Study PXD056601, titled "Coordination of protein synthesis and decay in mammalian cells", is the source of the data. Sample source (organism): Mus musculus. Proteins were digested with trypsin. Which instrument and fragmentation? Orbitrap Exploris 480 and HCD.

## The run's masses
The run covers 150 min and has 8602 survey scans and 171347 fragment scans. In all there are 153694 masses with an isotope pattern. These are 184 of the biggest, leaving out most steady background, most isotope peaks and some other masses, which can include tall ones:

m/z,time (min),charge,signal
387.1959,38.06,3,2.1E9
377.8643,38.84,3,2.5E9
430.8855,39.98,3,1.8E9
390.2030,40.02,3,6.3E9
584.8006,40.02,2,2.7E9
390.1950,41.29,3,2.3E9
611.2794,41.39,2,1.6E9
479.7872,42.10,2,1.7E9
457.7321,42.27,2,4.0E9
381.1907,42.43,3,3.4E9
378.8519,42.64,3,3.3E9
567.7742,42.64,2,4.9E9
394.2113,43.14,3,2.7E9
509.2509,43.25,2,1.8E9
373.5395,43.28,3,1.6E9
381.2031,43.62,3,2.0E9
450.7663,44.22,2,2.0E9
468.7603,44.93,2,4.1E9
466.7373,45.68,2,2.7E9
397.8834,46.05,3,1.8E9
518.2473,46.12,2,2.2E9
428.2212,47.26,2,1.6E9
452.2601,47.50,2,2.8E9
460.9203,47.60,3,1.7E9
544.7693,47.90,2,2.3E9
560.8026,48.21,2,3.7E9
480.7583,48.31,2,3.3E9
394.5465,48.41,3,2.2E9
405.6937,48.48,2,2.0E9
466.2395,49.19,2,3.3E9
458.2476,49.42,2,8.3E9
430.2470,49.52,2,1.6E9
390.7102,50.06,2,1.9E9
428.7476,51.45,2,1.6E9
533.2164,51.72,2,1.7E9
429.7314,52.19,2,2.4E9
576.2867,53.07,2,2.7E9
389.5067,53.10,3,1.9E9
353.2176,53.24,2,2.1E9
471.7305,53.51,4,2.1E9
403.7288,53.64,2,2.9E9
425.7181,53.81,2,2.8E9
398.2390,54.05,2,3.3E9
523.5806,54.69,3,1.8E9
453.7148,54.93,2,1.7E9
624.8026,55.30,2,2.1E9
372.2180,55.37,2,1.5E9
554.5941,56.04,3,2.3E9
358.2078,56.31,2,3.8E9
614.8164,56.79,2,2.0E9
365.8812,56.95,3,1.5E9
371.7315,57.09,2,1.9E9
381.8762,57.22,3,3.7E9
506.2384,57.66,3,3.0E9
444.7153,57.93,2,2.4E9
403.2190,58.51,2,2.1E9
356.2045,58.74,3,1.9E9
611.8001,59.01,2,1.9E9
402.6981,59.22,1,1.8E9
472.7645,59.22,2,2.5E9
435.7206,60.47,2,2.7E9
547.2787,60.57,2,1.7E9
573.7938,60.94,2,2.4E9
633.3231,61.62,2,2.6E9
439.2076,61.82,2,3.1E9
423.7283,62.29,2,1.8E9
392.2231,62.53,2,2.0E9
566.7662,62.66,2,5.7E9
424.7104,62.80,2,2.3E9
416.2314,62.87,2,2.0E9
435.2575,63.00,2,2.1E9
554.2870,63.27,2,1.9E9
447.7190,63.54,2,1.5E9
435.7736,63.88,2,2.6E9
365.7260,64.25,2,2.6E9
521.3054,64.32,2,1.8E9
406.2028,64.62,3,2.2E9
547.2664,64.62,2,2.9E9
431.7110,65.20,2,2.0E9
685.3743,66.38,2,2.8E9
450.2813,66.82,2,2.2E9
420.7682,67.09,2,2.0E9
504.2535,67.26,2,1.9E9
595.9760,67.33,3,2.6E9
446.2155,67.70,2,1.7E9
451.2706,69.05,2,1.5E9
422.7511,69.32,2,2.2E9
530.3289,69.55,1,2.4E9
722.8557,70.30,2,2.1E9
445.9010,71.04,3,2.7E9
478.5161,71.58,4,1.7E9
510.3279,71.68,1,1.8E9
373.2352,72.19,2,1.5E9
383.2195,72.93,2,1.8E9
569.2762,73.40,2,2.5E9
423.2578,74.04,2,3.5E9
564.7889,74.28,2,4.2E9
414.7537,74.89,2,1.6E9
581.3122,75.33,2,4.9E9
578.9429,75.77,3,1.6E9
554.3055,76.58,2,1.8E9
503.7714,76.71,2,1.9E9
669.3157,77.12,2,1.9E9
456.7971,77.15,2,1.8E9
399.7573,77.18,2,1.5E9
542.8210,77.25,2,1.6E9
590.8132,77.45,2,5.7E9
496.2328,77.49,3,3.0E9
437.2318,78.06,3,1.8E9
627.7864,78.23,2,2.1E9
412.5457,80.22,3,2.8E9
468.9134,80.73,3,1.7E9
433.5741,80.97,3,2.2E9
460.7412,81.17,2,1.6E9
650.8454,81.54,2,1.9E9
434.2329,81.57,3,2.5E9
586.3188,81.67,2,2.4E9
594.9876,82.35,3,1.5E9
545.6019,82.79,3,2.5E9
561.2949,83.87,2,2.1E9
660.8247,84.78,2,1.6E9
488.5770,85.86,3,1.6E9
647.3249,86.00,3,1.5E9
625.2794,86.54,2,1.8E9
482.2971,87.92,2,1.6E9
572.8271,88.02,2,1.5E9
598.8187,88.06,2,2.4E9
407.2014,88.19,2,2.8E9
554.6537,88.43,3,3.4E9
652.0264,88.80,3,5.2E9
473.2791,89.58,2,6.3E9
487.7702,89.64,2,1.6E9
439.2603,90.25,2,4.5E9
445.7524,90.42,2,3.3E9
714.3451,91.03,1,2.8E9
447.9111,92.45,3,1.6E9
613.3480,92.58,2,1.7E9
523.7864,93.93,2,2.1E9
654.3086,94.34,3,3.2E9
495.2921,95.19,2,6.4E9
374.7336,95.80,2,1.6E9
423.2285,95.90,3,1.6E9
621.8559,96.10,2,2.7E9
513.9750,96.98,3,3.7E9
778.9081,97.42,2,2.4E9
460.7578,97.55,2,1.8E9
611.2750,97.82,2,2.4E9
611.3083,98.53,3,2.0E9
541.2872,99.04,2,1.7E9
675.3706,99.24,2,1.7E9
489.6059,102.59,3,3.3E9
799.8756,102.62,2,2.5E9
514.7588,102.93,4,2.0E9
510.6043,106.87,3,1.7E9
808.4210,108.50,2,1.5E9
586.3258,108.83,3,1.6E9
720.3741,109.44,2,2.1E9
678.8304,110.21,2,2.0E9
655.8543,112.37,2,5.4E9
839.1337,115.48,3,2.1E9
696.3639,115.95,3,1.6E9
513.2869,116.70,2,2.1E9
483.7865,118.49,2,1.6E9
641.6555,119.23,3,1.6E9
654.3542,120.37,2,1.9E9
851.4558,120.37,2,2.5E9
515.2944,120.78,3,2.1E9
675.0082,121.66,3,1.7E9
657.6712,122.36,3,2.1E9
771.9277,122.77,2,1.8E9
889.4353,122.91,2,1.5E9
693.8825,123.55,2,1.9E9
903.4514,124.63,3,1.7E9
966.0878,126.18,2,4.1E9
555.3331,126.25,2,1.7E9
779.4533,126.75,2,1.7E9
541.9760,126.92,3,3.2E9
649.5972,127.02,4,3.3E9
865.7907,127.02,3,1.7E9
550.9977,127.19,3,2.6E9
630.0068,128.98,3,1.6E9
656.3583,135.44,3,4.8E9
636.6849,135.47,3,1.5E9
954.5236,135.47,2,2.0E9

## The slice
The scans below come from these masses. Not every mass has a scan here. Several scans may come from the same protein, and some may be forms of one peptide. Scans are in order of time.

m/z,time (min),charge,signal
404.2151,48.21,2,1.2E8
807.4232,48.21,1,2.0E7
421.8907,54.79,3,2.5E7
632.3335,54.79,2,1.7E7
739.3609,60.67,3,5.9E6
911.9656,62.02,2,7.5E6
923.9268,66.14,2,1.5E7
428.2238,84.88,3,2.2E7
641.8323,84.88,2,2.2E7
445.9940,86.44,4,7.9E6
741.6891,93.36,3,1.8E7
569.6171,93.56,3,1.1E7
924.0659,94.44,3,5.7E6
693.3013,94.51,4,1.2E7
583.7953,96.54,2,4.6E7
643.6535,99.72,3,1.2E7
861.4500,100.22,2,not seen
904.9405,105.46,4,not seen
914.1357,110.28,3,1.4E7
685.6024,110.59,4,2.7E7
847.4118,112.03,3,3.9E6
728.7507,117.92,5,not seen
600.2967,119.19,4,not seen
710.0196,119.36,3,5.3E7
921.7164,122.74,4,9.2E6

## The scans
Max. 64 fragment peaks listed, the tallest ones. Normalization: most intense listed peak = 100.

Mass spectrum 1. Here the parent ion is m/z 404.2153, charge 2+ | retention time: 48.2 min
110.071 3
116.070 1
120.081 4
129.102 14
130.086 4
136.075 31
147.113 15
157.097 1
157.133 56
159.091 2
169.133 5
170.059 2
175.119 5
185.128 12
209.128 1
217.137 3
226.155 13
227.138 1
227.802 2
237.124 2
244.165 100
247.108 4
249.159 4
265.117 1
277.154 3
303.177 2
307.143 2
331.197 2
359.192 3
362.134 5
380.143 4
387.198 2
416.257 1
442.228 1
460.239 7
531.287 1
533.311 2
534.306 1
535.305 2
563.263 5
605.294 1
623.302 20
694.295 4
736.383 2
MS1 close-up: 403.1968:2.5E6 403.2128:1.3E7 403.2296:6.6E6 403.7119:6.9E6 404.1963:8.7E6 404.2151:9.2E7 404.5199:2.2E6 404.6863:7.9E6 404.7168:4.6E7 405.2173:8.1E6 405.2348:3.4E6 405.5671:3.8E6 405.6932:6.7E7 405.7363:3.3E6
Best hit: ALYTDPK
P(correct): 0.99
Matched peaks:
* 147.113 = y1
* 244.165 = y2
* 359.192 = y3
* 460.239 = y4
* 623.302 = y5
* 736.383 = y6
* 185.128 = b2
* 129.102 = y1-H2O
* 130.086 = y1-NH3
* 226.155 = y2-H2O
* 227.138 = y2-NH3
* 442.228 = y4-H2O
* 605.294 = y5-H2O
* 157.133 = a2
* 237.124 = internal YT-CO
* 247.108 = internal YT-H2O
* 249.159 = internal LY-CO
* 265.117 = internal YT
* 277.154 = internal LY
* 362.134 = internal YTD-H2O
* 380.143 = internal YTD
* 136.075 = Y immonium

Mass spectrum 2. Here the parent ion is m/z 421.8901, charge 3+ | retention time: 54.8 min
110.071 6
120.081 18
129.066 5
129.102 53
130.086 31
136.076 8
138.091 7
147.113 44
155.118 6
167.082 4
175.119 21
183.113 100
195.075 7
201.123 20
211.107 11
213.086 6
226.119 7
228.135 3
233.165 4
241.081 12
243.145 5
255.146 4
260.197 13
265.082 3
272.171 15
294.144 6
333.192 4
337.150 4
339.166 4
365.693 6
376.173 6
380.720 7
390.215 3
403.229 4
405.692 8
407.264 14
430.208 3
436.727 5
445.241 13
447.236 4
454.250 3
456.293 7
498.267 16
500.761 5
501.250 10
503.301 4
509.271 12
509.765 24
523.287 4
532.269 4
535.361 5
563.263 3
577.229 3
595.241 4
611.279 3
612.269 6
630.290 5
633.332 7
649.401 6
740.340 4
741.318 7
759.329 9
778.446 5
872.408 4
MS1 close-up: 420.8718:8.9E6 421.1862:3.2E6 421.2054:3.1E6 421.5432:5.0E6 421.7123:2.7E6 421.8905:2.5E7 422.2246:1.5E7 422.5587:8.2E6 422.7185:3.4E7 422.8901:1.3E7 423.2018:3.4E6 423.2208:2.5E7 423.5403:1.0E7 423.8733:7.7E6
Best hit: EVQEENKFLK
P(correct): 0.99
Matched peaks:
* 147.113 = y1
* 260.197 = y2
* 407.264 = y3
* 535.361 = y4
* 649.401 = y5
* 778.446 = y6
* 454.250 = y7^2
* 129.102 = y1-H2O
* 130.086 = y1-NH3
* 380.720 = y6-H2O^2
* 445.241 = y7-H2O^2
* 509.271 = y8-H2O^2
* 509.765 = y8-NH3^2
* 211.107 = b2-H2O
* 339.166 = b3-H2O
* 201.123 = a2
* 390.215 = internal NKF
* 503.301 = internal NKFL
* 120.081 = F immonium

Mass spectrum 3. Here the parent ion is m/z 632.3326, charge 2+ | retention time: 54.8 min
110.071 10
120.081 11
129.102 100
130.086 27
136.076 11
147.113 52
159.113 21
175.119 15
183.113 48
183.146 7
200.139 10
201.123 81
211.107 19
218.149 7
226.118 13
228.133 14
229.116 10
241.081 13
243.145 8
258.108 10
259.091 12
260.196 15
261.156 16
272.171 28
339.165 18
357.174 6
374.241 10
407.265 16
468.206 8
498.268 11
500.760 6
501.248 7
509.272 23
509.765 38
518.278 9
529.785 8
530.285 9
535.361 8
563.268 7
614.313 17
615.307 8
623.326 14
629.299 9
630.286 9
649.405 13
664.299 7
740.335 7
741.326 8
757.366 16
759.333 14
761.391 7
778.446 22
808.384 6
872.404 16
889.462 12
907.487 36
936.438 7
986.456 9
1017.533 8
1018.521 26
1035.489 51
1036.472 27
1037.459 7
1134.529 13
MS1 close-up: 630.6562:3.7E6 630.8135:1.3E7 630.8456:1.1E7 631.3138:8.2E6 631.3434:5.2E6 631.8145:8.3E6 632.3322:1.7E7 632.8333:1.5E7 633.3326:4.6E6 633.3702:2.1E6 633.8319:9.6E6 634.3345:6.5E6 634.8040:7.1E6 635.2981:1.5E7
The same neutral mass as scan 2, in a different charge state and at about the same time. Shared peaks include that scan's y1, y2, y3, y4, y5 and y6.
Best hit: EVQEENKFLK
P(correct): 0.99
Matched peaks:
* 147.113 = y1
* 260.196 = y2
* 407.265 = y3
* 535.361 = y4
* 649.405 = y5
* 778.446 = y6
* 907.487 = y7
* 518.278 = y8^2
* 229.116 = b2
* 357.174 = b3
* 129.102 = y1-H2O
* 130.086 = y1-NH3
* 1017.533 = y8-H2O
* 1018.521 = y8-NH3
* 509.272 = y8-H2O^2
* 509.765 = y8-NH3^2
* 211.107 = b2-H2O
* 339.165 = b3-H2O
* 468.206 = b4-H2O
* 986.456 = b8-H2O
* 201.123 = a2
* 623.326 = parent-H2O^2
* 200.139 = internal VQ-CO
* 228.133 = internal VQ
* 241.081 = internal EE-H2O
* 243.145 = internal NK
* 258.108 = internal QE
* 259.091 = internal EE
* 120.081 = F immonium

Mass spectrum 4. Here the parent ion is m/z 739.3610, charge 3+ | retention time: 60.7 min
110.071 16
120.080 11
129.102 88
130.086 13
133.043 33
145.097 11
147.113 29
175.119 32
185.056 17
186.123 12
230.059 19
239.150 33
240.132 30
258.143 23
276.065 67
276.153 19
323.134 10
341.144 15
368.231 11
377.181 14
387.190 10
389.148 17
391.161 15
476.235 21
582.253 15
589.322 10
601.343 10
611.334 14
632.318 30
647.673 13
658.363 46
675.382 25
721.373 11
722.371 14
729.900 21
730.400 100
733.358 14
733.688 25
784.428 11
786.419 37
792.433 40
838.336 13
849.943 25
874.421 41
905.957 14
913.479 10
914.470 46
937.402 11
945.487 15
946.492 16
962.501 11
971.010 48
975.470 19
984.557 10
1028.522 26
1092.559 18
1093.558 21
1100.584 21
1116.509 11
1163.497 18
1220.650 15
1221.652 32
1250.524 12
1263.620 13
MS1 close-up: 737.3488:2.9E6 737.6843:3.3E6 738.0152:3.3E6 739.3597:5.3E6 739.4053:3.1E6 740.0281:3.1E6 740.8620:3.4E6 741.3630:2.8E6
Best hit: C[Carbamidomethyl]DLEDERVVGKEQGQNLAR
P(correct): 0.99
Matched peaks:
* 175.119 = y1
* 601.343 = y5
* 658.363 = y6
* 786.419 = y7
* 1100.584 = y10
* 792.433 = y14^2
* 849.943 = y15^2
* 914.470 = y16^2
* 971.010 = y17^2
* 647.673 = y17^3
* 1028.522 = y18^2
* 276.065 = b2
* 389.148 = b3
* 1116.509 = b9
* 905.957 = y16-NH3^2
* 962.501 = y17-NH3^2
* 133.043 = a1
* 733.358 = parent-H2O^3
* 733.688 = parent-NH3^3
Another precursor seems to contribute: QKKFDQLLAEEK (2+, m/z 738.91): y1 147.113, y2 276.153, y4 476.235, y5 589.322, y8 945.487, y9 1092.559, y10 1220.650

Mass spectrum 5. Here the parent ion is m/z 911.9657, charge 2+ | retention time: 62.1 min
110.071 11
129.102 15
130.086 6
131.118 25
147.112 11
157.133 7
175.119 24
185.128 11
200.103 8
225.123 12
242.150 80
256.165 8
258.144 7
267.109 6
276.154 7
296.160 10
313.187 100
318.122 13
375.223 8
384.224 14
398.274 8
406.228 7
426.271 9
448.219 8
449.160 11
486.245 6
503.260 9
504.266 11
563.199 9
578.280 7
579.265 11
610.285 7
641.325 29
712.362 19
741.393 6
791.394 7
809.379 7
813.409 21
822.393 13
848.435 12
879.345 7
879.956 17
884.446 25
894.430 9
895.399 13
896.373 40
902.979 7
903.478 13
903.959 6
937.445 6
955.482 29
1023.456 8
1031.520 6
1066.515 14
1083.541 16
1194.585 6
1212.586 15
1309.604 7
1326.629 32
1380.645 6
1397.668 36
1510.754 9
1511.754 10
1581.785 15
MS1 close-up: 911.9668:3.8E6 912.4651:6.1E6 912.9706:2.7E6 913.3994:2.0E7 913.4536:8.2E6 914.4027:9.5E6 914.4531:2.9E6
Best hit: LQALANEQAATAHEVEK
P(correct): 0.99
Matched peaks:
* 147.112 = y1
* 276.154 = y2
* 375.223 = y3
* 504.266 = y4
* 641.325 = y5
* 712.362 = y6
* 813.409 = y7
* 884.446 = y8
* 955.482 = y9
* 1083.541 = y10
* 1212.586 = y11
* 1326.629 = y12
* 1397.668 = y13
* 1510.754 = y14
* 1581.785 = y15
* 791.394 = y15^2
* 242.150 = b2
* 313.187 = b3
* 426.271 = b4
* 129.102 = y1-H2O
* 130.086 = y1-NH3
* 258.144 = y2-H2O
* 1066.515 = y10-NH3
* 1194.585 = y11-H2O
* 1309.604 = y12-NH3
* 1380.645 = y13-NH3
* 225.123 = b2-NH3
* 296.160 = b3-NH3
* 398.274 = a4
* 157.133 = internal AL-CO
* 185.128 = internal AL
* 200.103 = internal QA
* 256.165 = internal ALA
* 267.109 = internal HE
* 384.224 = internal QALA
* 110.071 = H immonium
* 1511.754 = y14 M+1

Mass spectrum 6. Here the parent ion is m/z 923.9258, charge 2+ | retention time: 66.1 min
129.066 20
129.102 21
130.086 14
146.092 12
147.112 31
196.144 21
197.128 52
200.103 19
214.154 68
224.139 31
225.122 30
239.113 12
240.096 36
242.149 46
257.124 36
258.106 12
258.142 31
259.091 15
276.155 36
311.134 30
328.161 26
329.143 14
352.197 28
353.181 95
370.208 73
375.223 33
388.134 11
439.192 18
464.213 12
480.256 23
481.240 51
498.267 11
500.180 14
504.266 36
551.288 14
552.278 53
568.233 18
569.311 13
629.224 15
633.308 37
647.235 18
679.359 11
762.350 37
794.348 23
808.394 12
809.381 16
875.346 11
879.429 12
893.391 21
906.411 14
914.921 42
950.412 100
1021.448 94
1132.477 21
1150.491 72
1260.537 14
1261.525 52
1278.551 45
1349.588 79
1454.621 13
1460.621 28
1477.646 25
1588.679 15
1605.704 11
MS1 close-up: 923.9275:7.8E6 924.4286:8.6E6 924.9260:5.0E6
Best hit: QLQQAQEAGMEEEVEK
P(correct): 0.99
Matched peaks:
* 147.112 = y1
* 276.155 = y2
* 375.223 = y3
* 504.266 = y4
* 633.308 = y5
* 762.350 = y6
* 893.391 = y7
* 950.412 = y8
* 1021.448 = y9
* 1150.491 = y10
* 1278.551 = y11
* 1349.588 = y12
* 1477.646 = y13
* 1605.704 = y14
* 242.149 = b2
* 370.208 = b3
* 498.267 = b4
* 129.102 = y1-H2O
* 130.086 = y1-NH3
* 258.142 = y2-H2O
* 1132.477 = y10-H2O
* 1260.537 = y11-H2O
* 1261.525 = y11-NH3
* 1460.621 = y13-NH3
* 1588.679 = y14-NH3
* 794.348 = y14-H2O^2
* 224.139 = b2-H2O
* 225.122 = b2-NH3
* 352.197 = b3-H2O
* 353.181 = b3-NH3
* 480.256 = b4-H2O
* 481.240 = b4-NH3
* 551.288 = b5-H2O
* 552.278 = b5-NH3
* 808.394 = b7-H2O
* 809.381 = b7-NH3
* 879.429 = b8-H2O
* 1454.621 = b13-H2O
* 214.154 = a2
* 914.921 = parent-H2O^2
* 129.066 = internal AG
* 200.103 = internal QA
* 240.096 = internal QE-H2O
* 257.124 = internal QQ
* 258.106 = internal QE
* 259.091 = internal EE
* 311.134 = internal AQE-H2O
* 328.161 = internal QQA
* 329.143 = internal AQE
* 388.134 = internal EEE

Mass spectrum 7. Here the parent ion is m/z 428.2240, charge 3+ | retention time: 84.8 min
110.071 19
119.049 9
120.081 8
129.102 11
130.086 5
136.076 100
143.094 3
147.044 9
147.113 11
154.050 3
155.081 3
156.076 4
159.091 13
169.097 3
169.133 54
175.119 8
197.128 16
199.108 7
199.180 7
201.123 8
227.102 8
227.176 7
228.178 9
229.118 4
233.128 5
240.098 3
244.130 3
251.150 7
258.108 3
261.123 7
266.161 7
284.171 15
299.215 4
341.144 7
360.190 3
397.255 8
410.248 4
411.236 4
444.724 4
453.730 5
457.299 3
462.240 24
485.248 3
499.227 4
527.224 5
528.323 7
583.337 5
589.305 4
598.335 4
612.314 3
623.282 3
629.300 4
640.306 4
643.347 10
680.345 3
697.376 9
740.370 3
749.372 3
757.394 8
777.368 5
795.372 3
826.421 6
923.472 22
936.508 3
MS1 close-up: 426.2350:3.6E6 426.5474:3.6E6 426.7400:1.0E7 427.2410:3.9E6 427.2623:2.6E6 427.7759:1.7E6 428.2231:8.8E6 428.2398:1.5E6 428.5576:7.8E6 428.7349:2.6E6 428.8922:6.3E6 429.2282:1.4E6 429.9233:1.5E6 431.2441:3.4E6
Best hit: YPVPENWLHK
P(correct): 0.99
Matched peaks:
* 147.113 = y1
* 284.171 = y2
* 397.255 = y3
* 583.337 = y4
* 697.376 = y5
* 826.421 = y6
* 923.472 = y7
* 462.240 = y7^2
* 261.123 = b2
* 360.190 = b3
* 129.102 = y1-H2O
* 130.086 = y1-NH3
* 266.161 = y2-H2O
* 680.345 = y5-NH3
* 453.730 = y7-NH3^2
* 233.128 = a2
* 169.133 = internal PV-CO
* 197.128 = internal PV
* 199.108 = internal PE-CO
* 227.102 = internal PE
* 251.150 = internal LH
* 341.144 = internal PEN
* 527.224 = internal PENW
* 640.306 = internal PENWL
* 777.368 = internal PENWLH
* 110.071 = H immonium
* 136.076 = Y immonium
* 159.091 = W immonium

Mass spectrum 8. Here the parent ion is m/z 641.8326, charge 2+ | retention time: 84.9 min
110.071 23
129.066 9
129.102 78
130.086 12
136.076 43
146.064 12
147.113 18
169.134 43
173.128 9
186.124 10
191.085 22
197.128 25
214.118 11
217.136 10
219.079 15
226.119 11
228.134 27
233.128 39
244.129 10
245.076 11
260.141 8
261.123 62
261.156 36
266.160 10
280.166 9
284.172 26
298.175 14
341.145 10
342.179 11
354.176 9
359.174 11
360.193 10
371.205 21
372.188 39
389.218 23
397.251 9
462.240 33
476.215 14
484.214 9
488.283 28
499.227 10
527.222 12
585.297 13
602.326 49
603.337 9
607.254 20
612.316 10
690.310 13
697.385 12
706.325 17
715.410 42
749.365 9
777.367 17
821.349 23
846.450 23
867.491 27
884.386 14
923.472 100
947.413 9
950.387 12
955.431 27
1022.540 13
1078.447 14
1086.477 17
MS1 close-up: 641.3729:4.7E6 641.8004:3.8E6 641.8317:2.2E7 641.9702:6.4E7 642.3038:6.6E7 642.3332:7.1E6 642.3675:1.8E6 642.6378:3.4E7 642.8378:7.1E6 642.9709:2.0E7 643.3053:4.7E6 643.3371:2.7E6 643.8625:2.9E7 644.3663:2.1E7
The same neutral mass as scan 7, in a different charge state and at about the same time. Recurring here: that scan's b2, b3, y1, y2, y7 and y7^2.
Best hit: YPVPENWLHK
P(correct): 0.99
Matched peaks:
* 147.113 = y1
* 284.172 = y2
* 923.472 = y7
* 462.240 = y7^2
* 1022.540 = y8
* 261.123 = b2
* 360.193 = b3
* 129.102 = y1-H2O
* 130.086 = y1-NH3
* 266.160 = y2-H2O
* 342.179 = b3-H2O
* 233.128 = a2
* 341.145 = internal PEN
* 527.222 = internal PENW
* 777.367 = internal PENWLH
* 110.071 = H immonium
* 136.076 = Y immonium
Another precursor seems to contribute: MSMKEVDEQMLNVQNK (3+, m/z 641.97): b2 219.079, y2 261.156, y4 488.283, y5 602.326, b5 607.254, b6 706.325, y6 715.410, b7 821.349, y7 846.450, b9 1078.447

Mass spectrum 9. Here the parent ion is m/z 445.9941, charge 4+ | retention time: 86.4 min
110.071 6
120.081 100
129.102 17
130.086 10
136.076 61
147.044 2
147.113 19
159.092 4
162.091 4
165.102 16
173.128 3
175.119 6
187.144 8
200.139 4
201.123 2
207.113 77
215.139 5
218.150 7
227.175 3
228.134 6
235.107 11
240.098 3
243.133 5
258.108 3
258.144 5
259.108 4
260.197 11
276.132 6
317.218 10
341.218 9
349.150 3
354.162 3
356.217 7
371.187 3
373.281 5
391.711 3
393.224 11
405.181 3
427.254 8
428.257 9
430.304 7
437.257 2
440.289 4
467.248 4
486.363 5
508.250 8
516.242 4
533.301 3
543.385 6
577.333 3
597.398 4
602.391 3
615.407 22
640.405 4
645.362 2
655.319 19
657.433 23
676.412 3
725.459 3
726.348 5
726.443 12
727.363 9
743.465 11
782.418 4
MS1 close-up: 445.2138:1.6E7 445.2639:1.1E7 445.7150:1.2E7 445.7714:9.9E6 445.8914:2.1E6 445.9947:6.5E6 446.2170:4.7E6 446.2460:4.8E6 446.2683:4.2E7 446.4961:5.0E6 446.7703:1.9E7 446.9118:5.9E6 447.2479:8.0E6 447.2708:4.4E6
Best hit: SNKGELSGLLHQLQEK
P(correct): 0.90
Matched peaks:
* 147.113 = y1
* 645.362 = y5
* 782.418 = y6
* 391.711 = y6^2
* 533.301 = y9^2
* 516.242 = b5
* 129.102 = y1-H2O
* 130.086 = y1-NH3
* 258.144 = y2-H2O
* 110.071 = H immonium
Another precursor seems to contribute: SFNLIVAK (2+, m/z 446.27): y2 218.150, b2 235.107, y3 317.218, b3 349.150, y4 430.304, y5 543.385, y6 657.433

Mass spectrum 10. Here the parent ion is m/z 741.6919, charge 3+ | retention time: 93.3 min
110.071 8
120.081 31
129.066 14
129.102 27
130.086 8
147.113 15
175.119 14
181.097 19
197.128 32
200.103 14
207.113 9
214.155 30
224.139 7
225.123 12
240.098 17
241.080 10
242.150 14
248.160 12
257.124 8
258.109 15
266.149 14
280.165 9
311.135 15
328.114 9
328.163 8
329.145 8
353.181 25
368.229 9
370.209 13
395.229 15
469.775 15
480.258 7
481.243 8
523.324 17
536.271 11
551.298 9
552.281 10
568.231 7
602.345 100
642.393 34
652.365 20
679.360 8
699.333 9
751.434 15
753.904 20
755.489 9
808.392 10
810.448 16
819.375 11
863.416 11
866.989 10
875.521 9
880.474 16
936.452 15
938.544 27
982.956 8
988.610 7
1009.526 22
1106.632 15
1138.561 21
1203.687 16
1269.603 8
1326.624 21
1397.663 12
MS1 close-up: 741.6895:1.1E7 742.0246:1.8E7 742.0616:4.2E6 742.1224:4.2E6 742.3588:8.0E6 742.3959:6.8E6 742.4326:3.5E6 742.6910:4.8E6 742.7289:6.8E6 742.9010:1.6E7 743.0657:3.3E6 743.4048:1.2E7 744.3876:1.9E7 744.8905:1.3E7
Against scan 6, the neutral mass is about 376.22 Da heavier. Recurring here: scan 6's b2, b3 and y1. Moved by the same mass: that scan's y2 to 652.365 (y5 here), y3 to 751.434 (y6 here), y4 to 880.474 (y7 here), y5 to 1009.526 (y8 here), y6 to 1138.561 (y9 here).
Best hit: QLQQAQEAGMEEEVEKFTK
P(correct): 0.99
Matched peaks:
* 147.113 = y1
* 248.160 = y2
* 395.229 = y3
* 523.324 = y4
* 652.365 = y5
* 751.434 = y6
* 880.474 = y7
* 1009.526 = y8
* 1138.561 = y9
* 1269.603 = y10
* 1326.624 = y11
* 1397.663 = y12
* 699.333 = y12^2
* 242.150 = b2
* 370.209 = b3
* 129.102 = y1-H2O
* 130.086 = y1-NH3
* 819.375 = y14-NH3^2
* 982.956 = y17-NH3^2
* 224.139 = b2-H2O
* 225.123 = b2-NH3
* 353.181 = b3-NH3
* 480.258 = b4-H2O
* 481.243 = b4-NH3
* 551.298 = b5-H2O
* 552.281 = b5-NH3
* 808.392 = b7-H2O
* 936.452 = b9-H2O
* 214.155 = a2
* 129.066 = internal AG
* 200.103 = internal QA
* 240.098 = internal QE-H2O
* 257.124 = internal QQ
* 258.109 = internal QE
* 311.135 = internal AQE-H2O
* 328.163 = internal QQA
* 329.145 = internal AQE
* 120.081 = F immonium

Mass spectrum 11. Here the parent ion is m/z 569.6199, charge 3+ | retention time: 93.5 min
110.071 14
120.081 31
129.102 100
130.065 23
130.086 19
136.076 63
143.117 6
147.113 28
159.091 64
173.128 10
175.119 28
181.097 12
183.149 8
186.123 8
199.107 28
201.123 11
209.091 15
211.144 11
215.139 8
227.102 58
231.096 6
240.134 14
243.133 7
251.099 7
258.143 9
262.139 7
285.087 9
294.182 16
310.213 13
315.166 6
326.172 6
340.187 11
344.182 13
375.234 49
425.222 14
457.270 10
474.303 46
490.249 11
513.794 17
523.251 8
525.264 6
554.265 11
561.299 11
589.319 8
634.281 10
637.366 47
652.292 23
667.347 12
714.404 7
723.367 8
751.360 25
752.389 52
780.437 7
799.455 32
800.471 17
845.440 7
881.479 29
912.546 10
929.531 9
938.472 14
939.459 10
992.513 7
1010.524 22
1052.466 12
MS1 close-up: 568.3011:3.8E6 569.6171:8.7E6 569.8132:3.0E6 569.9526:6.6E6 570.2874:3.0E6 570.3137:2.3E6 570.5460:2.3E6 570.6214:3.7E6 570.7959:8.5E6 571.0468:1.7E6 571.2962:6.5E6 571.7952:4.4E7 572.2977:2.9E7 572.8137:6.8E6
Best hit: EPEGKEVWDYVTVR
P(correct): 0.99
Matched peaks:
* 175.119 = y1
* 375.234 = y3
* 474.303 = y4
* 637.366 = y5
* 752.389 = y6
* 938.472 = y7
* 227.102 = b2
* 667.347 = y11-H2O^2
* 209.091 = b2-H2O
* 523.251 = b5-H2O
* 652.292 = b6-H2O
* 751.360 = b7-H2O
* 1052.466 = b9-H2O
* 199.107 = a2
* 173.128 = internal VT-CO
* 186.123 = internal GK
* 201.123 = internal VT
* 315.166 = internal EGK
* 136.076 = Y immonium
* 159.091 = W immonium
Another precursor seems to contribute: KETLLEMFK (2+, m/z 569.81): y1 147.113, b2 258.143, y2 294.182, y3 425.222, y4 554.265, b6 714.404, y6 780.437, b7 845.440, y7 881.479, b8 992.513, y8 1010.524

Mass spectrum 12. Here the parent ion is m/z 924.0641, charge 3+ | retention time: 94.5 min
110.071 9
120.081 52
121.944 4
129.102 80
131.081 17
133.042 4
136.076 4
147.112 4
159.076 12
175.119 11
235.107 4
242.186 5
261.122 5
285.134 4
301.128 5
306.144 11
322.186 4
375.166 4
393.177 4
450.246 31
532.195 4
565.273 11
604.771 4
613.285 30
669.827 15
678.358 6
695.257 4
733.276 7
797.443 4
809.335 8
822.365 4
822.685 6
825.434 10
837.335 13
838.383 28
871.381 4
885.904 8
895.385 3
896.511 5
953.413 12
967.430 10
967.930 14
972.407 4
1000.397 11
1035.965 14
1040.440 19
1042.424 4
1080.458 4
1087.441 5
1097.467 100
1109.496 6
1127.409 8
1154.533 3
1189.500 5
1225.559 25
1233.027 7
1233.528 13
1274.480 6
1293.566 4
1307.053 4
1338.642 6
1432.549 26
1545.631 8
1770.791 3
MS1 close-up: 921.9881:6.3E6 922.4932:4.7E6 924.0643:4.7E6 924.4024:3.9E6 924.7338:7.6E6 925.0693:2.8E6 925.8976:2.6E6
Best hit: SAFSC[Carbamidomethyl]FHYSTEDIKGSDC[Carbamidomethyl]IDQFR
P(correct): 0.99
Matched peaks:
* 175.119 = y1
* 322.186 = y2
* 450.246 = y3
* 565.273 = y4
* 678.358 = y5
* 838.383 = y6
* 953.413 = y7
* 1040.440 = y8
* 1097.467 = y9
* 1225.559 = y10
* 613.285 = y10^2
* 1338.642 = y11
* 669.827 = y11^2
* 1770.791 = y15
* 885.904 = y15^2
* 967.430 = y16^2
* 1035.965 = y17^2
* 1109.496 = y18^2
* 1233.027 = y20^2
* 871.381 = y21^3
* 159.076 = b2
* 306.144 = b3
* 393.177 = b4
* 837.335 = b7
* 1000.397 = b8
* 1432.549 = b12
* 1545.631 = b13
* 604.771 = y10-NH3^2
* 375.166 = b4-H2O
* 131.081 = a2
* 809.335 = a7
* 972.407 = a8
* 235.107 = internal FS
* 242.186 = internal IK
* 285.134 = internal FH
* 301.128 = internal HY
* 532.195 = internal SC[Carbamidomethyl]FH
* 110.071 = H immonium
* 120.081 = F immonium
* 133.042 = C(cam) immonium
* 136.076 = Y immonium
* 967.930 = y16^2 M+1
* 1233.528 = y20^2 M+1

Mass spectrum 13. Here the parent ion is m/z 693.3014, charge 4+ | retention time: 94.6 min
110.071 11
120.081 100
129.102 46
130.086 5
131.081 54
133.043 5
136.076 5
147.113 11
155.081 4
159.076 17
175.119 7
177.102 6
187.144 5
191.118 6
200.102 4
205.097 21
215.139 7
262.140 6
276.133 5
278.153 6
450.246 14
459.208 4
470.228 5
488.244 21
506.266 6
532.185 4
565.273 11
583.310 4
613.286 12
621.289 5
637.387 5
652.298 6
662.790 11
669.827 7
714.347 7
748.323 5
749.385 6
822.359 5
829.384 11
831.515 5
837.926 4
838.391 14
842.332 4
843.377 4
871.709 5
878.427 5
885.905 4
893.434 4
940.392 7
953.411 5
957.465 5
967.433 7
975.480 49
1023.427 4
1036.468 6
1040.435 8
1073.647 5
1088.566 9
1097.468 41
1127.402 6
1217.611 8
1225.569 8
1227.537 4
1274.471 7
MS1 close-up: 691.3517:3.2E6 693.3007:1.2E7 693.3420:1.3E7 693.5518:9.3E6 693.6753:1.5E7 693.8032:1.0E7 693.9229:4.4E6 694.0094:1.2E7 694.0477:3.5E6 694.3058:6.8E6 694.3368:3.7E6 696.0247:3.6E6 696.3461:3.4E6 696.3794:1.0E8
Same neutral mass as scan 12, at another charge and at about the same time. The peaks in common include scan 12's y6, y7, y9, y10, y10^2, y11^2, y15^2 and y16^2.
Best hit: SAFSC[Carbamidomethyl]FHYSTEDIKGSDC[Carbamidomethyl]IDQFR
P(correct): 0.99
Matched peaks:
* 175.119 = y1
* 450.246 = y3
* 565.273 = y4
* 838.391 = y6
* 953.411 = y7
* 1097.468 = y9
* 1225.569 = y10
* 613.286 = y10^2
* 669.827 = y11^2
* 885.905 = y15^2
* 967.433 = y16^2
* 822.359 = y20^3
* 159.076 = b2
* 1023.427 = y8-NH3
* 131.081 = a2
* 278.153 = a3
* 459.208 = internal TEDI
* 110.071 = H immonium
* 120.081 = F immonium
* 133.043 = C(cam) immonium
* 136.076 = Y immonium
Another precursor seems to contribute: FGAQQDTIEIPEKDLMDK (3+, m/z 693.34): y1 147.113, b2 205.097, y2 262.140, b3 276.133, y4 506.266, y5 621.289, b7 748.323, y6 749.385, y7 878.427, y8 975.480, y9 1088.566, y10 1217.611

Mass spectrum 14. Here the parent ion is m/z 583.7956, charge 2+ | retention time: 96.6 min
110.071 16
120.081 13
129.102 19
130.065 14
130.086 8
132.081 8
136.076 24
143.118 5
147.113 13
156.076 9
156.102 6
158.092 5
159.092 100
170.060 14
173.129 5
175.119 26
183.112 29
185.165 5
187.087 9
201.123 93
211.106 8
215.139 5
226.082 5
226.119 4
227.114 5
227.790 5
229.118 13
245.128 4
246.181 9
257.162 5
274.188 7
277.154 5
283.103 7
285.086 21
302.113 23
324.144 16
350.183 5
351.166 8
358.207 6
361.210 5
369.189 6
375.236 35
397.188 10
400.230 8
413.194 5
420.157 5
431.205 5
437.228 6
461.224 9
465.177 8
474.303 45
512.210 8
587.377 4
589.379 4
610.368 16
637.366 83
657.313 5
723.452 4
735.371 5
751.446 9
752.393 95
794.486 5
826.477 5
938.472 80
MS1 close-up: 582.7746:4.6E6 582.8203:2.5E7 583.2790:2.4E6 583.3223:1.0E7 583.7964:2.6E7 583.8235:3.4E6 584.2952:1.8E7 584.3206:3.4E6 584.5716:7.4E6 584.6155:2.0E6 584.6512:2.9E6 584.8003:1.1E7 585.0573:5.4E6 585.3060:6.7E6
Compared with scan 11, this peptide measures about 540.26 Da lighter. Shared peaks include that scan's y1, y3, y4, y5, y6 and y7.
Best hit: EVWDYVTVR
P(correct): 0.99
Matched peaks:
* 175.119 = y1
* 274.188 = y2
* 375.236 = y3
* 474.303 = y4
* 637.366 = y5
* 752.393 = y6
* 938.472 = y7
* 229.118 = b2
* 158.092 = y1-NH3
* 257.162 = y2-NH3
* 358.207 = y3-NH3
* 735.371 = y6-NH3
* 461.224 = y7-NH3^2
* 211.106 = b2-H2O
* 397.188 = b3-H2O
* 512.210 = b4-H2O
* 201.123 = a2
* 302.113 = internal WD
* 465.177 = internal WDY
* 136.076 = Y immonium
* 159.092 = W immonium

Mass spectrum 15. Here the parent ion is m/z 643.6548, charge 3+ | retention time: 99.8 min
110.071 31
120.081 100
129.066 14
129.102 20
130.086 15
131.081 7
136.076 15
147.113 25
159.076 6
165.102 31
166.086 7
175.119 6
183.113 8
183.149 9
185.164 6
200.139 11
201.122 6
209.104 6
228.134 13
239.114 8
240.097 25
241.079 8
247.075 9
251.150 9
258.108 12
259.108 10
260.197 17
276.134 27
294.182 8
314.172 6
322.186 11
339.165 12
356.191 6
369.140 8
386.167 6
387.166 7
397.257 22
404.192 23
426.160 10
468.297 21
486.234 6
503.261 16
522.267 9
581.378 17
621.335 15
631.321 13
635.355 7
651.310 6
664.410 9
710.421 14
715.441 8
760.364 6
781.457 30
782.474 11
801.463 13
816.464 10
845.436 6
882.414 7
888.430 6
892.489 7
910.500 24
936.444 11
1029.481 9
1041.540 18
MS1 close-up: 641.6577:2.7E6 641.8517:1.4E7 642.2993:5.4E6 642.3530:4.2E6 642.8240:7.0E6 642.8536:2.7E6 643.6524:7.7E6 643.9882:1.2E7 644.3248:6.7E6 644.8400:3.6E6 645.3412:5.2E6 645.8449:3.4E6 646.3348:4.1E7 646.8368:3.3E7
Best hit: FQQVQEQMEAEIAHLK
P(correct): 0.99
Matched peaks:
* 147.113 = y1
* 260.197 = y2
* 397.257 = y3
* 468.297 = y4
* 581.378 = y5
* 710.421 = y6
* 781.457 = y7
* 910.500 = y8
* 1041.540 = y9
* 276.134 = b2
* 404.192 = b3
* 503.261 = b4
* 631.321 = b5
* 760.364 = b6
* 888.430 = b7
* 129.102 = y1-H2O
* 130.086 = y1-NH3
* 892.489 = y8-H2O
* 259.108 = b2-NH3
* 387.166 = b3-NH3
* 486.234 = b4-NH3
* 200.139 = internal QV-CO
* 209.104 = internal AH
* 228.134 = internal QV
* 240.097 = internal QE-H2O
* 251.150 = internal HL
* 258.108 = internal QE
* 314.172 = internal AEI
* 322.186 = internal IAH
* 356.191 = internal QQV
* 386.167 = internal QEQ
* 110.071 = H immonium
* 120.081 = F immonium

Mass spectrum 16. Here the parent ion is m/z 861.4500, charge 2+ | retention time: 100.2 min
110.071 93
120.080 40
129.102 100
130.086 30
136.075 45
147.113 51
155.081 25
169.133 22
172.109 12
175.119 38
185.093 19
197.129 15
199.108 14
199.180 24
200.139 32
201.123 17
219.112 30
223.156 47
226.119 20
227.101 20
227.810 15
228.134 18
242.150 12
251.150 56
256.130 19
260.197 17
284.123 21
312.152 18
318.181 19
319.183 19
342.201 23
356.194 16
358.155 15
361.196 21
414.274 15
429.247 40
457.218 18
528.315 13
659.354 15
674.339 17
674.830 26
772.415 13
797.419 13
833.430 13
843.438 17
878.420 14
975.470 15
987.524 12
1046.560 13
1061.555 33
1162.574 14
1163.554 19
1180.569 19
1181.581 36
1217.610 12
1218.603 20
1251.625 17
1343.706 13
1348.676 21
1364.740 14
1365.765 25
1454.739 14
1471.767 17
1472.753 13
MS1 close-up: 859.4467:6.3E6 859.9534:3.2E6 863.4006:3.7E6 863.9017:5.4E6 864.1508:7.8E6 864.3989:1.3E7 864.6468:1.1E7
Best hit: HLQGDALSQLMNGPIK
P(correct): 0.99
Matched peaks:
* 147.113 = y1
* 260.197 = y2
* 414.274 = y4
* 528.315 = y5
* 659.354 = y6
* 987.524 = y9
* 1343.706 = y13
* 1471.767 = y14
* 251.150 = b2
* 129.102 = y1-H2O
* 130.086 = y1-NH3
* 1454.739 = y14-NH3
* 361.196 = b3-H2O
* 674.339 = b13-H2O^2
* 674.830 = b13-NH3^2
* 223.156 = a2
* 110.071 = H immonium

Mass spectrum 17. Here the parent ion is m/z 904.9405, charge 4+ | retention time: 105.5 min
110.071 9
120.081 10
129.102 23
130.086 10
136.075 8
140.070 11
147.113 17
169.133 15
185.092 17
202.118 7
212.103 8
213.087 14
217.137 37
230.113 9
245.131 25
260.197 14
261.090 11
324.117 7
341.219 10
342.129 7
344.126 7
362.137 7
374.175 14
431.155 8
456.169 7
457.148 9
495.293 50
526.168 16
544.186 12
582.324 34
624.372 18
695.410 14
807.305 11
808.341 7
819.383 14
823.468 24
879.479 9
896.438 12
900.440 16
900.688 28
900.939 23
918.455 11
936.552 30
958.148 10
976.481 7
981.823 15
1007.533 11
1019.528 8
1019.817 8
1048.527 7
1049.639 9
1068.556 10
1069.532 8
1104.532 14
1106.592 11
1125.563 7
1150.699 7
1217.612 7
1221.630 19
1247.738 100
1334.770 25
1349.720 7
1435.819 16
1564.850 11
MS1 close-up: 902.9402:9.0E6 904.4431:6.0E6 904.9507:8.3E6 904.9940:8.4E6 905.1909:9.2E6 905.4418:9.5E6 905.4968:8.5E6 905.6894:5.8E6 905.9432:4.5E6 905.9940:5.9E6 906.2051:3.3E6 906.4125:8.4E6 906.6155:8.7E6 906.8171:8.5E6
Best hit: QTEDSLANEQDHLASKEEELKDVQNMNFLLK
P(correct): 0.90
Matched peaks:
* 147.113 = y1
* 260.197 = y2
* 879.479 = y7
* 1007.533 = y8
* 1106.592 = y9
* 1221.630 = y10
* 1349.720 = y11
* 1068.556 = y18^2
* 958.148 = y24^3
* 981.823 = y25^3
* 1048.527 = y27^3
* 230.113 = b2
* 129.102 = y1-H2O
* 130.086 = y1-NH3
* 212.103 = b2-H2O
* 213.087 = b2-NH3
* 342.129 = b3-NH3
* 456.169 = b4-H2O
* 544.186 = b5-NH3
* 202.118 = a2
* 900.440 = parent-H2O^4
* 900.688 = parent-NH3^4
* 110.071 = H immonium
* 120.081 = F immonium
* 900.939 = parent-NH3^4 M+1
Another precursor seems to contribute: IMETSPTLLQISPGPPK (2+, m/z 905.00): b2 245.131, y3 341.219, b3 374.175, y5 495.293, y6 582.324, y7 695.410, y8 823.468, y9 936.552, y10 1049.639, y12 1247.738, y13 1334.770, y14 1435.819, y15 1564.850

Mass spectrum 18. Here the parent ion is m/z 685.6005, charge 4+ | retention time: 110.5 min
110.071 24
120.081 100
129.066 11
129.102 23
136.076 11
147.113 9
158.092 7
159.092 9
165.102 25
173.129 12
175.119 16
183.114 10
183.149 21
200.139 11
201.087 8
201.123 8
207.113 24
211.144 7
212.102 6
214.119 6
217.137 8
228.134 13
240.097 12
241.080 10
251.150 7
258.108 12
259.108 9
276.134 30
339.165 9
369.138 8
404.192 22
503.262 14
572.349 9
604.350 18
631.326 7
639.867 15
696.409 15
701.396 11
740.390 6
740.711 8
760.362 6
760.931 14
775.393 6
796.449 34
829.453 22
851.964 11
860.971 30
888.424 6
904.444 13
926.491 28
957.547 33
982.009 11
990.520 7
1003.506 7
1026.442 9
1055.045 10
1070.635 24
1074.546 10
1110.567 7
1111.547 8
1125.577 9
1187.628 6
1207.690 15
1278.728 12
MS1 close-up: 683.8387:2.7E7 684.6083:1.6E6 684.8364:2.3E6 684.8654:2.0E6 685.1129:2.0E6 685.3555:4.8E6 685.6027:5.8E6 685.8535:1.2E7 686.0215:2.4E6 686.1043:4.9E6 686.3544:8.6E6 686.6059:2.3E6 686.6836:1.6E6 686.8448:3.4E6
Relative to scan 15, this peptide measures about 810.43 Da heavier. Recurring here: scan 15's b2, b3, b4, b5, b6 and b7. Shifted by that mass: scan 15's y1 to 957.547 (y8 here), y2 to 1070.635 (y9 here), y3 to 1207.690 (y10 here), y4 to 1278.728 (y11 here).
Best hit: FQQVQEQMEAEIAHLKQENGILR
P(correct): 0.99
Matched peaks:
* 175.119 = y1
* 572.349 = y5
* 701.396 = y6
* 829.453 = y7
* 957.547 = y8
* 1070.635 = y9
* 1207.690 = y10
* 604.350 = y10^2
* 1278.728 = y11
* 639.867 = y11^2
* 696.409 = y12^2
* 760.931 = y13^2
* 796.449 = y14^2
* 860.971 = y15^2
* 926.491 = y16^2
* 990.520 = y17^2
* 1055.045 = y18^2
* 276.134 = b2
* 404.192 = b3
* 503.262 = b4
* 631.326 = b5
* 760.362 = b6
* 888.424 = b7
* 158.092 = y1-NH3
* 851.964 = y15-H2O^2
* 982.009 = y17-NH3^2
* 1110.567 = y19-NH3^2
* 259.108 = b2-NH3
* 200.139 = internal QV-CO
* 201.087 = internal EA
* 228.134 = internal QV
* 240.097 = internal QE-H2O
* 251.150 = internal HL
* 258.108 = internal QE
* 110.071 = H immonium
* 120.081 = F immonium

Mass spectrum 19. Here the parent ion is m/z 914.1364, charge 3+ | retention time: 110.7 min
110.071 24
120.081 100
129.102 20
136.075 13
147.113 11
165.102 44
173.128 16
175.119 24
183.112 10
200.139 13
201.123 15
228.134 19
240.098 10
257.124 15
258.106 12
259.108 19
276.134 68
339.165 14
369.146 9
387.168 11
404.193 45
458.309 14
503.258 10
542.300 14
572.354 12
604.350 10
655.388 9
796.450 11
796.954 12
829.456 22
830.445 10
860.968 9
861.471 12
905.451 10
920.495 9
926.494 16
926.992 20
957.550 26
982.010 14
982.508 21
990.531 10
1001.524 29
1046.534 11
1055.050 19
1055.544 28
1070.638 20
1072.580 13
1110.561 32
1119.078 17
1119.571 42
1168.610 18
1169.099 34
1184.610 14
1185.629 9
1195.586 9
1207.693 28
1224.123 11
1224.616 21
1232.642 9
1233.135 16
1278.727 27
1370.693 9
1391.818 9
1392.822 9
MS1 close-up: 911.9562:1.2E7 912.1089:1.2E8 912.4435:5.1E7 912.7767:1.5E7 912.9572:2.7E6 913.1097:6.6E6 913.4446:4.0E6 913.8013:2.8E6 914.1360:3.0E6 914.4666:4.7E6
Best hit: FQQVQEQMEAEIAHLKQENGILR via the M+1 peak
P(correct): 0.98
Matched peaks:
* 175.119 = y1
* 458.309 = y4
* 572.354 = y5
* 829.456 = y7
* 957.550 = y8
* 1070.638 = y9
* 1207.693 = y10
* 604.350 = y10^2
* 1278.727 = y11
* 1391.818 = y12
* 796.450 = y14^2
* 860.968 = y15^2
* 926.494 = y16^2
* 990.531 = y17^2
* 1055.050 = y18^2
* 1119.078 = y19^2
* 1168.610 = y20^2
* 1232.642 = y21^2
* 276.134 = b2
* 404.193 = b3
* 503.258 = b4
* 982.010 = y17-NH3^2
* 1046.534 = y18-NH3^2
* 1110.561 = y19-NH3^2
* 1224.123 = y21-NH3^2
* 259.108 = b2-NH3
* 387.168 = b3-NH3
* 200.139 = internal QV-CO
* 228.134 = internal QV
* 257.124 = internal QQ
* 110.071 = H immonium
* 120.081 = F immonium
* 796.954 = y14^2 M+1
* 861.471 = y15^2 M+1
* 926.992 = y16^2 M+1
* 982.508 = y17-NH3^2 M+1
* 1055.544 = y18^2 M+1
* 1119.571 = y19^2 M+1
* 1224.616 = y21-NH3^2 M+1
* 1233.135 = y21^2 M+1
* 1392.822 = y12 M+1

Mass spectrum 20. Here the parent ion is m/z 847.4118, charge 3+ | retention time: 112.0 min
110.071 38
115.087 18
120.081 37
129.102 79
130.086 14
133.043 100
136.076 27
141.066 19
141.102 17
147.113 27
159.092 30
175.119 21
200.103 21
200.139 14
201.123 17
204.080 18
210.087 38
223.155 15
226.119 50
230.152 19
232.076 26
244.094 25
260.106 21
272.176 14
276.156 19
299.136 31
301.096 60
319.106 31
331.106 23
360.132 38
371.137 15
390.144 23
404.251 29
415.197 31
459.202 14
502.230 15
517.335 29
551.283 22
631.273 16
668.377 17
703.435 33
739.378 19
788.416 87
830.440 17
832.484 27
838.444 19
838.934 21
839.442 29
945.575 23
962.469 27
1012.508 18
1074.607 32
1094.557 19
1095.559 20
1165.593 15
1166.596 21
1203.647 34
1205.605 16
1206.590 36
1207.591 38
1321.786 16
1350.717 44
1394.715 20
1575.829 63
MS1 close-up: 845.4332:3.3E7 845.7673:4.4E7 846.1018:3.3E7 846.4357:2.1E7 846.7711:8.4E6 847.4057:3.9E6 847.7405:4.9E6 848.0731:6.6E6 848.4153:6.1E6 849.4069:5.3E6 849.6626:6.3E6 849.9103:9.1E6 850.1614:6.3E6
Best hit: GTC[Carbamidomethyl]AQVC[Carbamidomethyl]STPQFEELESVLKEK
P(correct): 0.90
Matched peaks:
* 147.113 = y1
* 276.156 = y2
* 404.251 = y3
* 517.335 = y4
* 703.435 = y6
* 832.484 = y7
* 1074.607 = y9
* 1203.647 = y10
* 1350.717 = y11
* 1575.829 = y13
* 788.416 = y13^2
* 838.934 = y14^2
* 962.469 = y16^2
* 319.106 = b3
* 390.144 = b4
* 129.102 = y1-H2O
* 130.086 = y1-NH3
* 141.066 = b2-H2O
* 301.096 = b3-H2O
* 360.132 = internal C[Carbamidomethyl]AQ
* 459.202 = internal C[Carbamidomethyl]AQV
* 502.230 = internal PQFE
* 631.273 = internal PQFEE
* 120.081 = F immonium
* 133.043 = C(cam) immonium
* 839.442 = y14^2 M+1
Another precursor seems to contribute: IWDLAQQVSLNSYR (2+, m/z 846.94): y1 175.119, b3 415.197, y6 739.378, y7 838.444, y9 1094.557, y10 1165.593

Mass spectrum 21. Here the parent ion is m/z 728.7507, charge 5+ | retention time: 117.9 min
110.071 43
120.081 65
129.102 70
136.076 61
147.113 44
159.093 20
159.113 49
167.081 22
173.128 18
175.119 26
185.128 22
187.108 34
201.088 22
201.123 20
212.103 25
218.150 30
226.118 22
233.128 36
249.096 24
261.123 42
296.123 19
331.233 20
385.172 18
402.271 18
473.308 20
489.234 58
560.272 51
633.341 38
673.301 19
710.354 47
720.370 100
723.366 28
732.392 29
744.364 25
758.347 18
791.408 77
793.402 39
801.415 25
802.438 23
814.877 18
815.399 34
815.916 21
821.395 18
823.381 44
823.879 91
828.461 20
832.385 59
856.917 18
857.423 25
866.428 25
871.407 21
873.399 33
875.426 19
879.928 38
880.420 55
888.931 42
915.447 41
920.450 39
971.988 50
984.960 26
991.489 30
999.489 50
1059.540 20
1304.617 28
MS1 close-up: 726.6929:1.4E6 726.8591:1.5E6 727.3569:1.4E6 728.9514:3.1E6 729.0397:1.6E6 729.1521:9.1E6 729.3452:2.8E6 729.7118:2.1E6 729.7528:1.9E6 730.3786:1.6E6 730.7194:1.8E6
Best hit: QHNDEC[Carbamidomethyl]KHLLSLMGIPYLDAPSEAEASC[Carbamidomethyl]AALAK
P(correct): 0.90
Matched peaks:
* 147.113 = y1
* 218.150 = y2
* 331.233 = y3
* 402.271 = y4
* 473.308 = y5
* 633.341 = y6
* 720.370 = y7
* 791.408 = y8
* 920.450 = y9
* 991.489 = y10
* 1304.617 = y13
* 832.385 = b14^2
* 888.931 = b15^2
* 129.102 = y1-H2O
* 201.123 = y2-NH3
* 249.096 = b2-NH3
* 673.301 = b11-NH3^2
* 823.381 = b14-H2O^2
* 823.879 = b14-NH3^2
* 879.928 = b15-H2O^2
* 880.420 = b15-NH3^2
* 185.128 = internal AL
* 201.088 = internal EA
* 233.128 = internal PY-CO
* 261.123 = internal PY
* 385.172 = internal APSE
* 489.234 = internal PYLD
* 560.272 = internal PYLDA
* 110.071 = H immonium
* 136.076 = Y immonium

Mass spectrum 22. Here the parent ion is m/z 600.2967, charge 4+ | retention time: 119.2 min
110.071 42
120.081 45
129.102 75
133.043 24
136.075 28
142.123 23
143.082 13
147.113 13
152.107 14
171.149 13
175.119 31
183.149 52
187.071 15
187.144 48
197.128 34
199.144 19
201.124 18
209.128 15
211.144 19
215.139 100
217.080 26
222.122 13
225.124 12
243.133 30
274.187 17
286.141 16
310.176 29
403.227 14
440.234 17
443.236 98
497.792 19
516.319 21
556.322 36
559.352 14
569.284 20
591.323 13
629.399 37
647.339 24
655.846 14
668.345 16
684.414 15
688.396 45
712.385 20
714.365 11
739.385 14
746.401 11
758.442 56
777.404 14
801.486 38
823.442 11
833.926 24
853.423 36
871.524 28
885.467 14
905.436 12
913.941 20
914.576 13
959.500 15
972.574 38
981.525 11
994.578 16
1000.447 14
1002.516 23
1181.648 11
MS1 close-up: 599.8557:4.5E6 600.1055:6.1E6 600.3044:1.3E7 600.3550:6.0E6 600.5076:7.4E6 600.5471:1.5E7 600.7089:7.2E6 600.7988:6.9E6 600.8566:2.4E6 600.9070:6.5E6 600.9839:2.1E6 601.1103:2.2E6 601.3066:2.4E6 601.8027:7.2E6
Best hit: EITDLC[Carbamidomethyl]NELESLKNAVEHQR
P(correct): 0.99
Matched peaks:
* 175.119 = y1
* 440.234 = y3
* 569.284 = y4
* 668.345 = y5
* 739.385 = y6
* 853.423 = y7
* 981.525 = y8
* 1181.648 = y10
* 591.323 = y10^2
* 655.846 = y11^2
* 712.385 = y12^2
* 833.926 = y14^2
* 913.941 = y15^2
* 243.133 = b2
* 905.436 = y15-NH3^2
* 225.124 = b2-H2O
* 215.139 = a2
* 110.071 = H immonium
* 133.043 = C(cam) immonium
Another precursor seems to contribute: EGVIIEILASR (2+, m/z 600.35): b2 187.071, b3 286.141, y5 559.352, y6 688.396, y7 801.486

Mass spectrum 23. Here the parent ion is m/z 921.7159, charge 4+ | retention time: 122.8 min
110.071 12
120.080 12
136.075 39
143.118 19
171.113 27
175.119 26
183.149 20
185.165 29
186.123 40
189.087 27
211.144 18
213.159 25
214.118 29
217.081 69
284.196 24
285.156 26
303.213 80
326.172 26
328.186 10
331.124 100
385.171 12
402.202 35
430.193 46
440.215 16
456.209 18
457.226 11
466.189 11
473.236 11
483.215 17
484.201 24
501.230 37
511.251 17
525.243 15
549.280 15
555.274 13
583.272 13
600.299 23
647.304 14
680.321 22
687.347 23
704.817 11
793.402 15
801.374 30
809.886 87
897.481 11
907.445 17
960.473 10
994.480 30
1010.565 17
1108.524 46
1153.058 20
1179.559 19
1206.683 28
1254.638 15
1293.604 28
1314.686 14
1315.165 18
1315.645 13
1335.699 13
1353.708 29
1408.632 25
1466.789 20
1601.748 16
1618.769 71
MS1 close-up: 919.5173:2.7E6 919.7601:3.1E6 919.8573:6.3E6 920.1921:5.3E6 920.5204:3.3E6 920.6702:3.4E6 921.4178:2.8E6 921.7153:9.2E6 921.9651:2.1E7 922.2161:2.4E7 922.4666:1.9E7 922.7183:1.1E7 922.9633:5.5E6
Best hit: SENVAVLVDEPLIHATTYIPLDNANSNLMMDKR
P(correct): 0.99
Matched peaks:
* 175.119 = y1
* 303.213 = y2
* 549.280 = y4
* 680.321 = y5
* 793.402 = y6
* 907.445 = y7
* 994.480 = y8
* 1108.524 = y9
* 1179.559 = y10
* 1293.604 = y11
* 647.304 = y11^2
* 1408.632 = y12
* 704.817 = y12^2
* 1618.769 = y14
* 809.886 = y14^2
* 1153.058 = y20^2
* 217.081 = b2
* 331.124 = b3
* 430.193 = b4
* 501.230 = b5
* 600.299 = b6
* 1601.748 = y14-NH3
* 801.374 = y14-NH3^2
* 483.215 = b5-H2O
* 484.201 = b5-NH3
* 583.272 = b6-NH3
* 189.087 = a2
* 473.236 = a5
* 143.118 = internal VA-CO
* 171.113 = internal VA
* 183.149 = internal PL-CO
* 185.165 = internal VL-CO
* 186.123 = internal NV-CO
* 211.144 = internal PL
* 213.159 = internal VL
* 214.118 = internal NV
* 284.196 = internal AVL
* 285.156 = internal NVA
* 326.172 = internal PLD
* 328.186 = internal LVD
* 440.215 = internal PLDN
* 457.226 = internal LVDE
* 511.251 = internal PLDNA
* 110.071 = H immonium
* 136.075 = Y immonium

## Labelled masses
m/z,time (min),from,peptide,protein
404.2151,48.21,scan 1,ALYTDPK,Scpep1
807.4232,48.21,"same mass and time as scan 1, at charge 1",ALYTDPK,Scpep1
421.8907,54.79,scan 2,EVQEENKFLK,Ktn1
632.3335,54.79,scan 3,EVQEENKFLK,Ktn1
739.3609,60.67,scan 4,C[Carbamidomethyl]DLEDERVVGKEQGQNLAR,Rap1b (or a close relative)
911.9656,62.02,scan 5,LQALANEQAATAHEVEK,a variant or close relative of Ktn1
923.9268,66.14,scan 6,QLQQAQEAGMEEEVEK,Fen1
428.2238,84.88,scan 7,YPVPENWLHK,Fen1
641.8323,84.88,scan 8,YPVPENWLHK,Fen1
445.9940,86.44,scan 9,SNKGELSGLLHQLQEK,Ktn1
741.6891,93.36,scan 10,QLQQAQEAGMEEEVEKFTK,Fen1
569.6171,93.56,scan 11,EPEGKEVWDYVTVR,Scpep1
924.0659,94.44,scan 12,SAFSC[Carbamidomethyl]FHYSTEDIKGSDC[Carbamidomethyl]IDQFR,Chchd4
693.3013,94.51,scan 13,SAFSC[Carbamidomethyl]FHYSTEDIKGSDC[Carbamidomethyl]IDQFR,Chchd4
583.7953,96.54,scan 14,EVWDYVTVR,Scpep1
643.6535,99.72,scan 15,FQQVQEQMEAEIAHLK,Ktn1
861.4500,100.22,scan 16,HLQGDALSQLMNGPIK,Scpep1
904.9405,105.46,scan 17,QTEDSLANEQDHLASKEEELKDVQNMNFLLK,Ktn1
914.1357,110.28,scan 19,FQQVQEQMEAEIAHLKQENGILR via the M+1 peak,Ktn1
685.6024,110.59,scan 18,FQQVQEQMEAEIAHLKQENGILR,Ktn1
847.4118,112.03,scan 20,GTC[Carbamidomethyl]AQVC[Carbamidomethyl]STPQFEELESVLKEK,Ktn1
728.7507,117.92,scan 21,QHNDEC[Carbamidomethyl]KHLLSLMGIPYLDAPSEAEASC[Carbamidomethyl]AALAK,Fen1
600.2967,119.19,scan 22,EITDLC[Carbamidomethyl]NELESLKNAVEHQR,Ktn1
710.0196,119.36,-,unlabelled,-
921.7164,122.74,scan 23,SENVAVLVDEPLIHATTYIPLDNANSNLMMDKR,a variant or close relative of Ktn1

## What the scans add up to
- Scans 1, 11, 14 and 16: 4 peptides of Retinoid-inducible serine carboxypeptidase (Scpep1, Q920A5). These scans cover residues 33-46, 303-318 and 401-407 of its 452 residues.
- Scans 2, 3, 5, 9, 15, 17, 18, 19, 20, 22 and 23: 9 peptides of Kinectin (Ktn1, Q61595) or of its close relatives.
- Scans 6, 7, 8, 10 and 21: 4 peptides of Flap endonuclease 1 (Fen1, P39749). These scans cover residues 108-126, 134-166 and 266-275 of its 378 residues.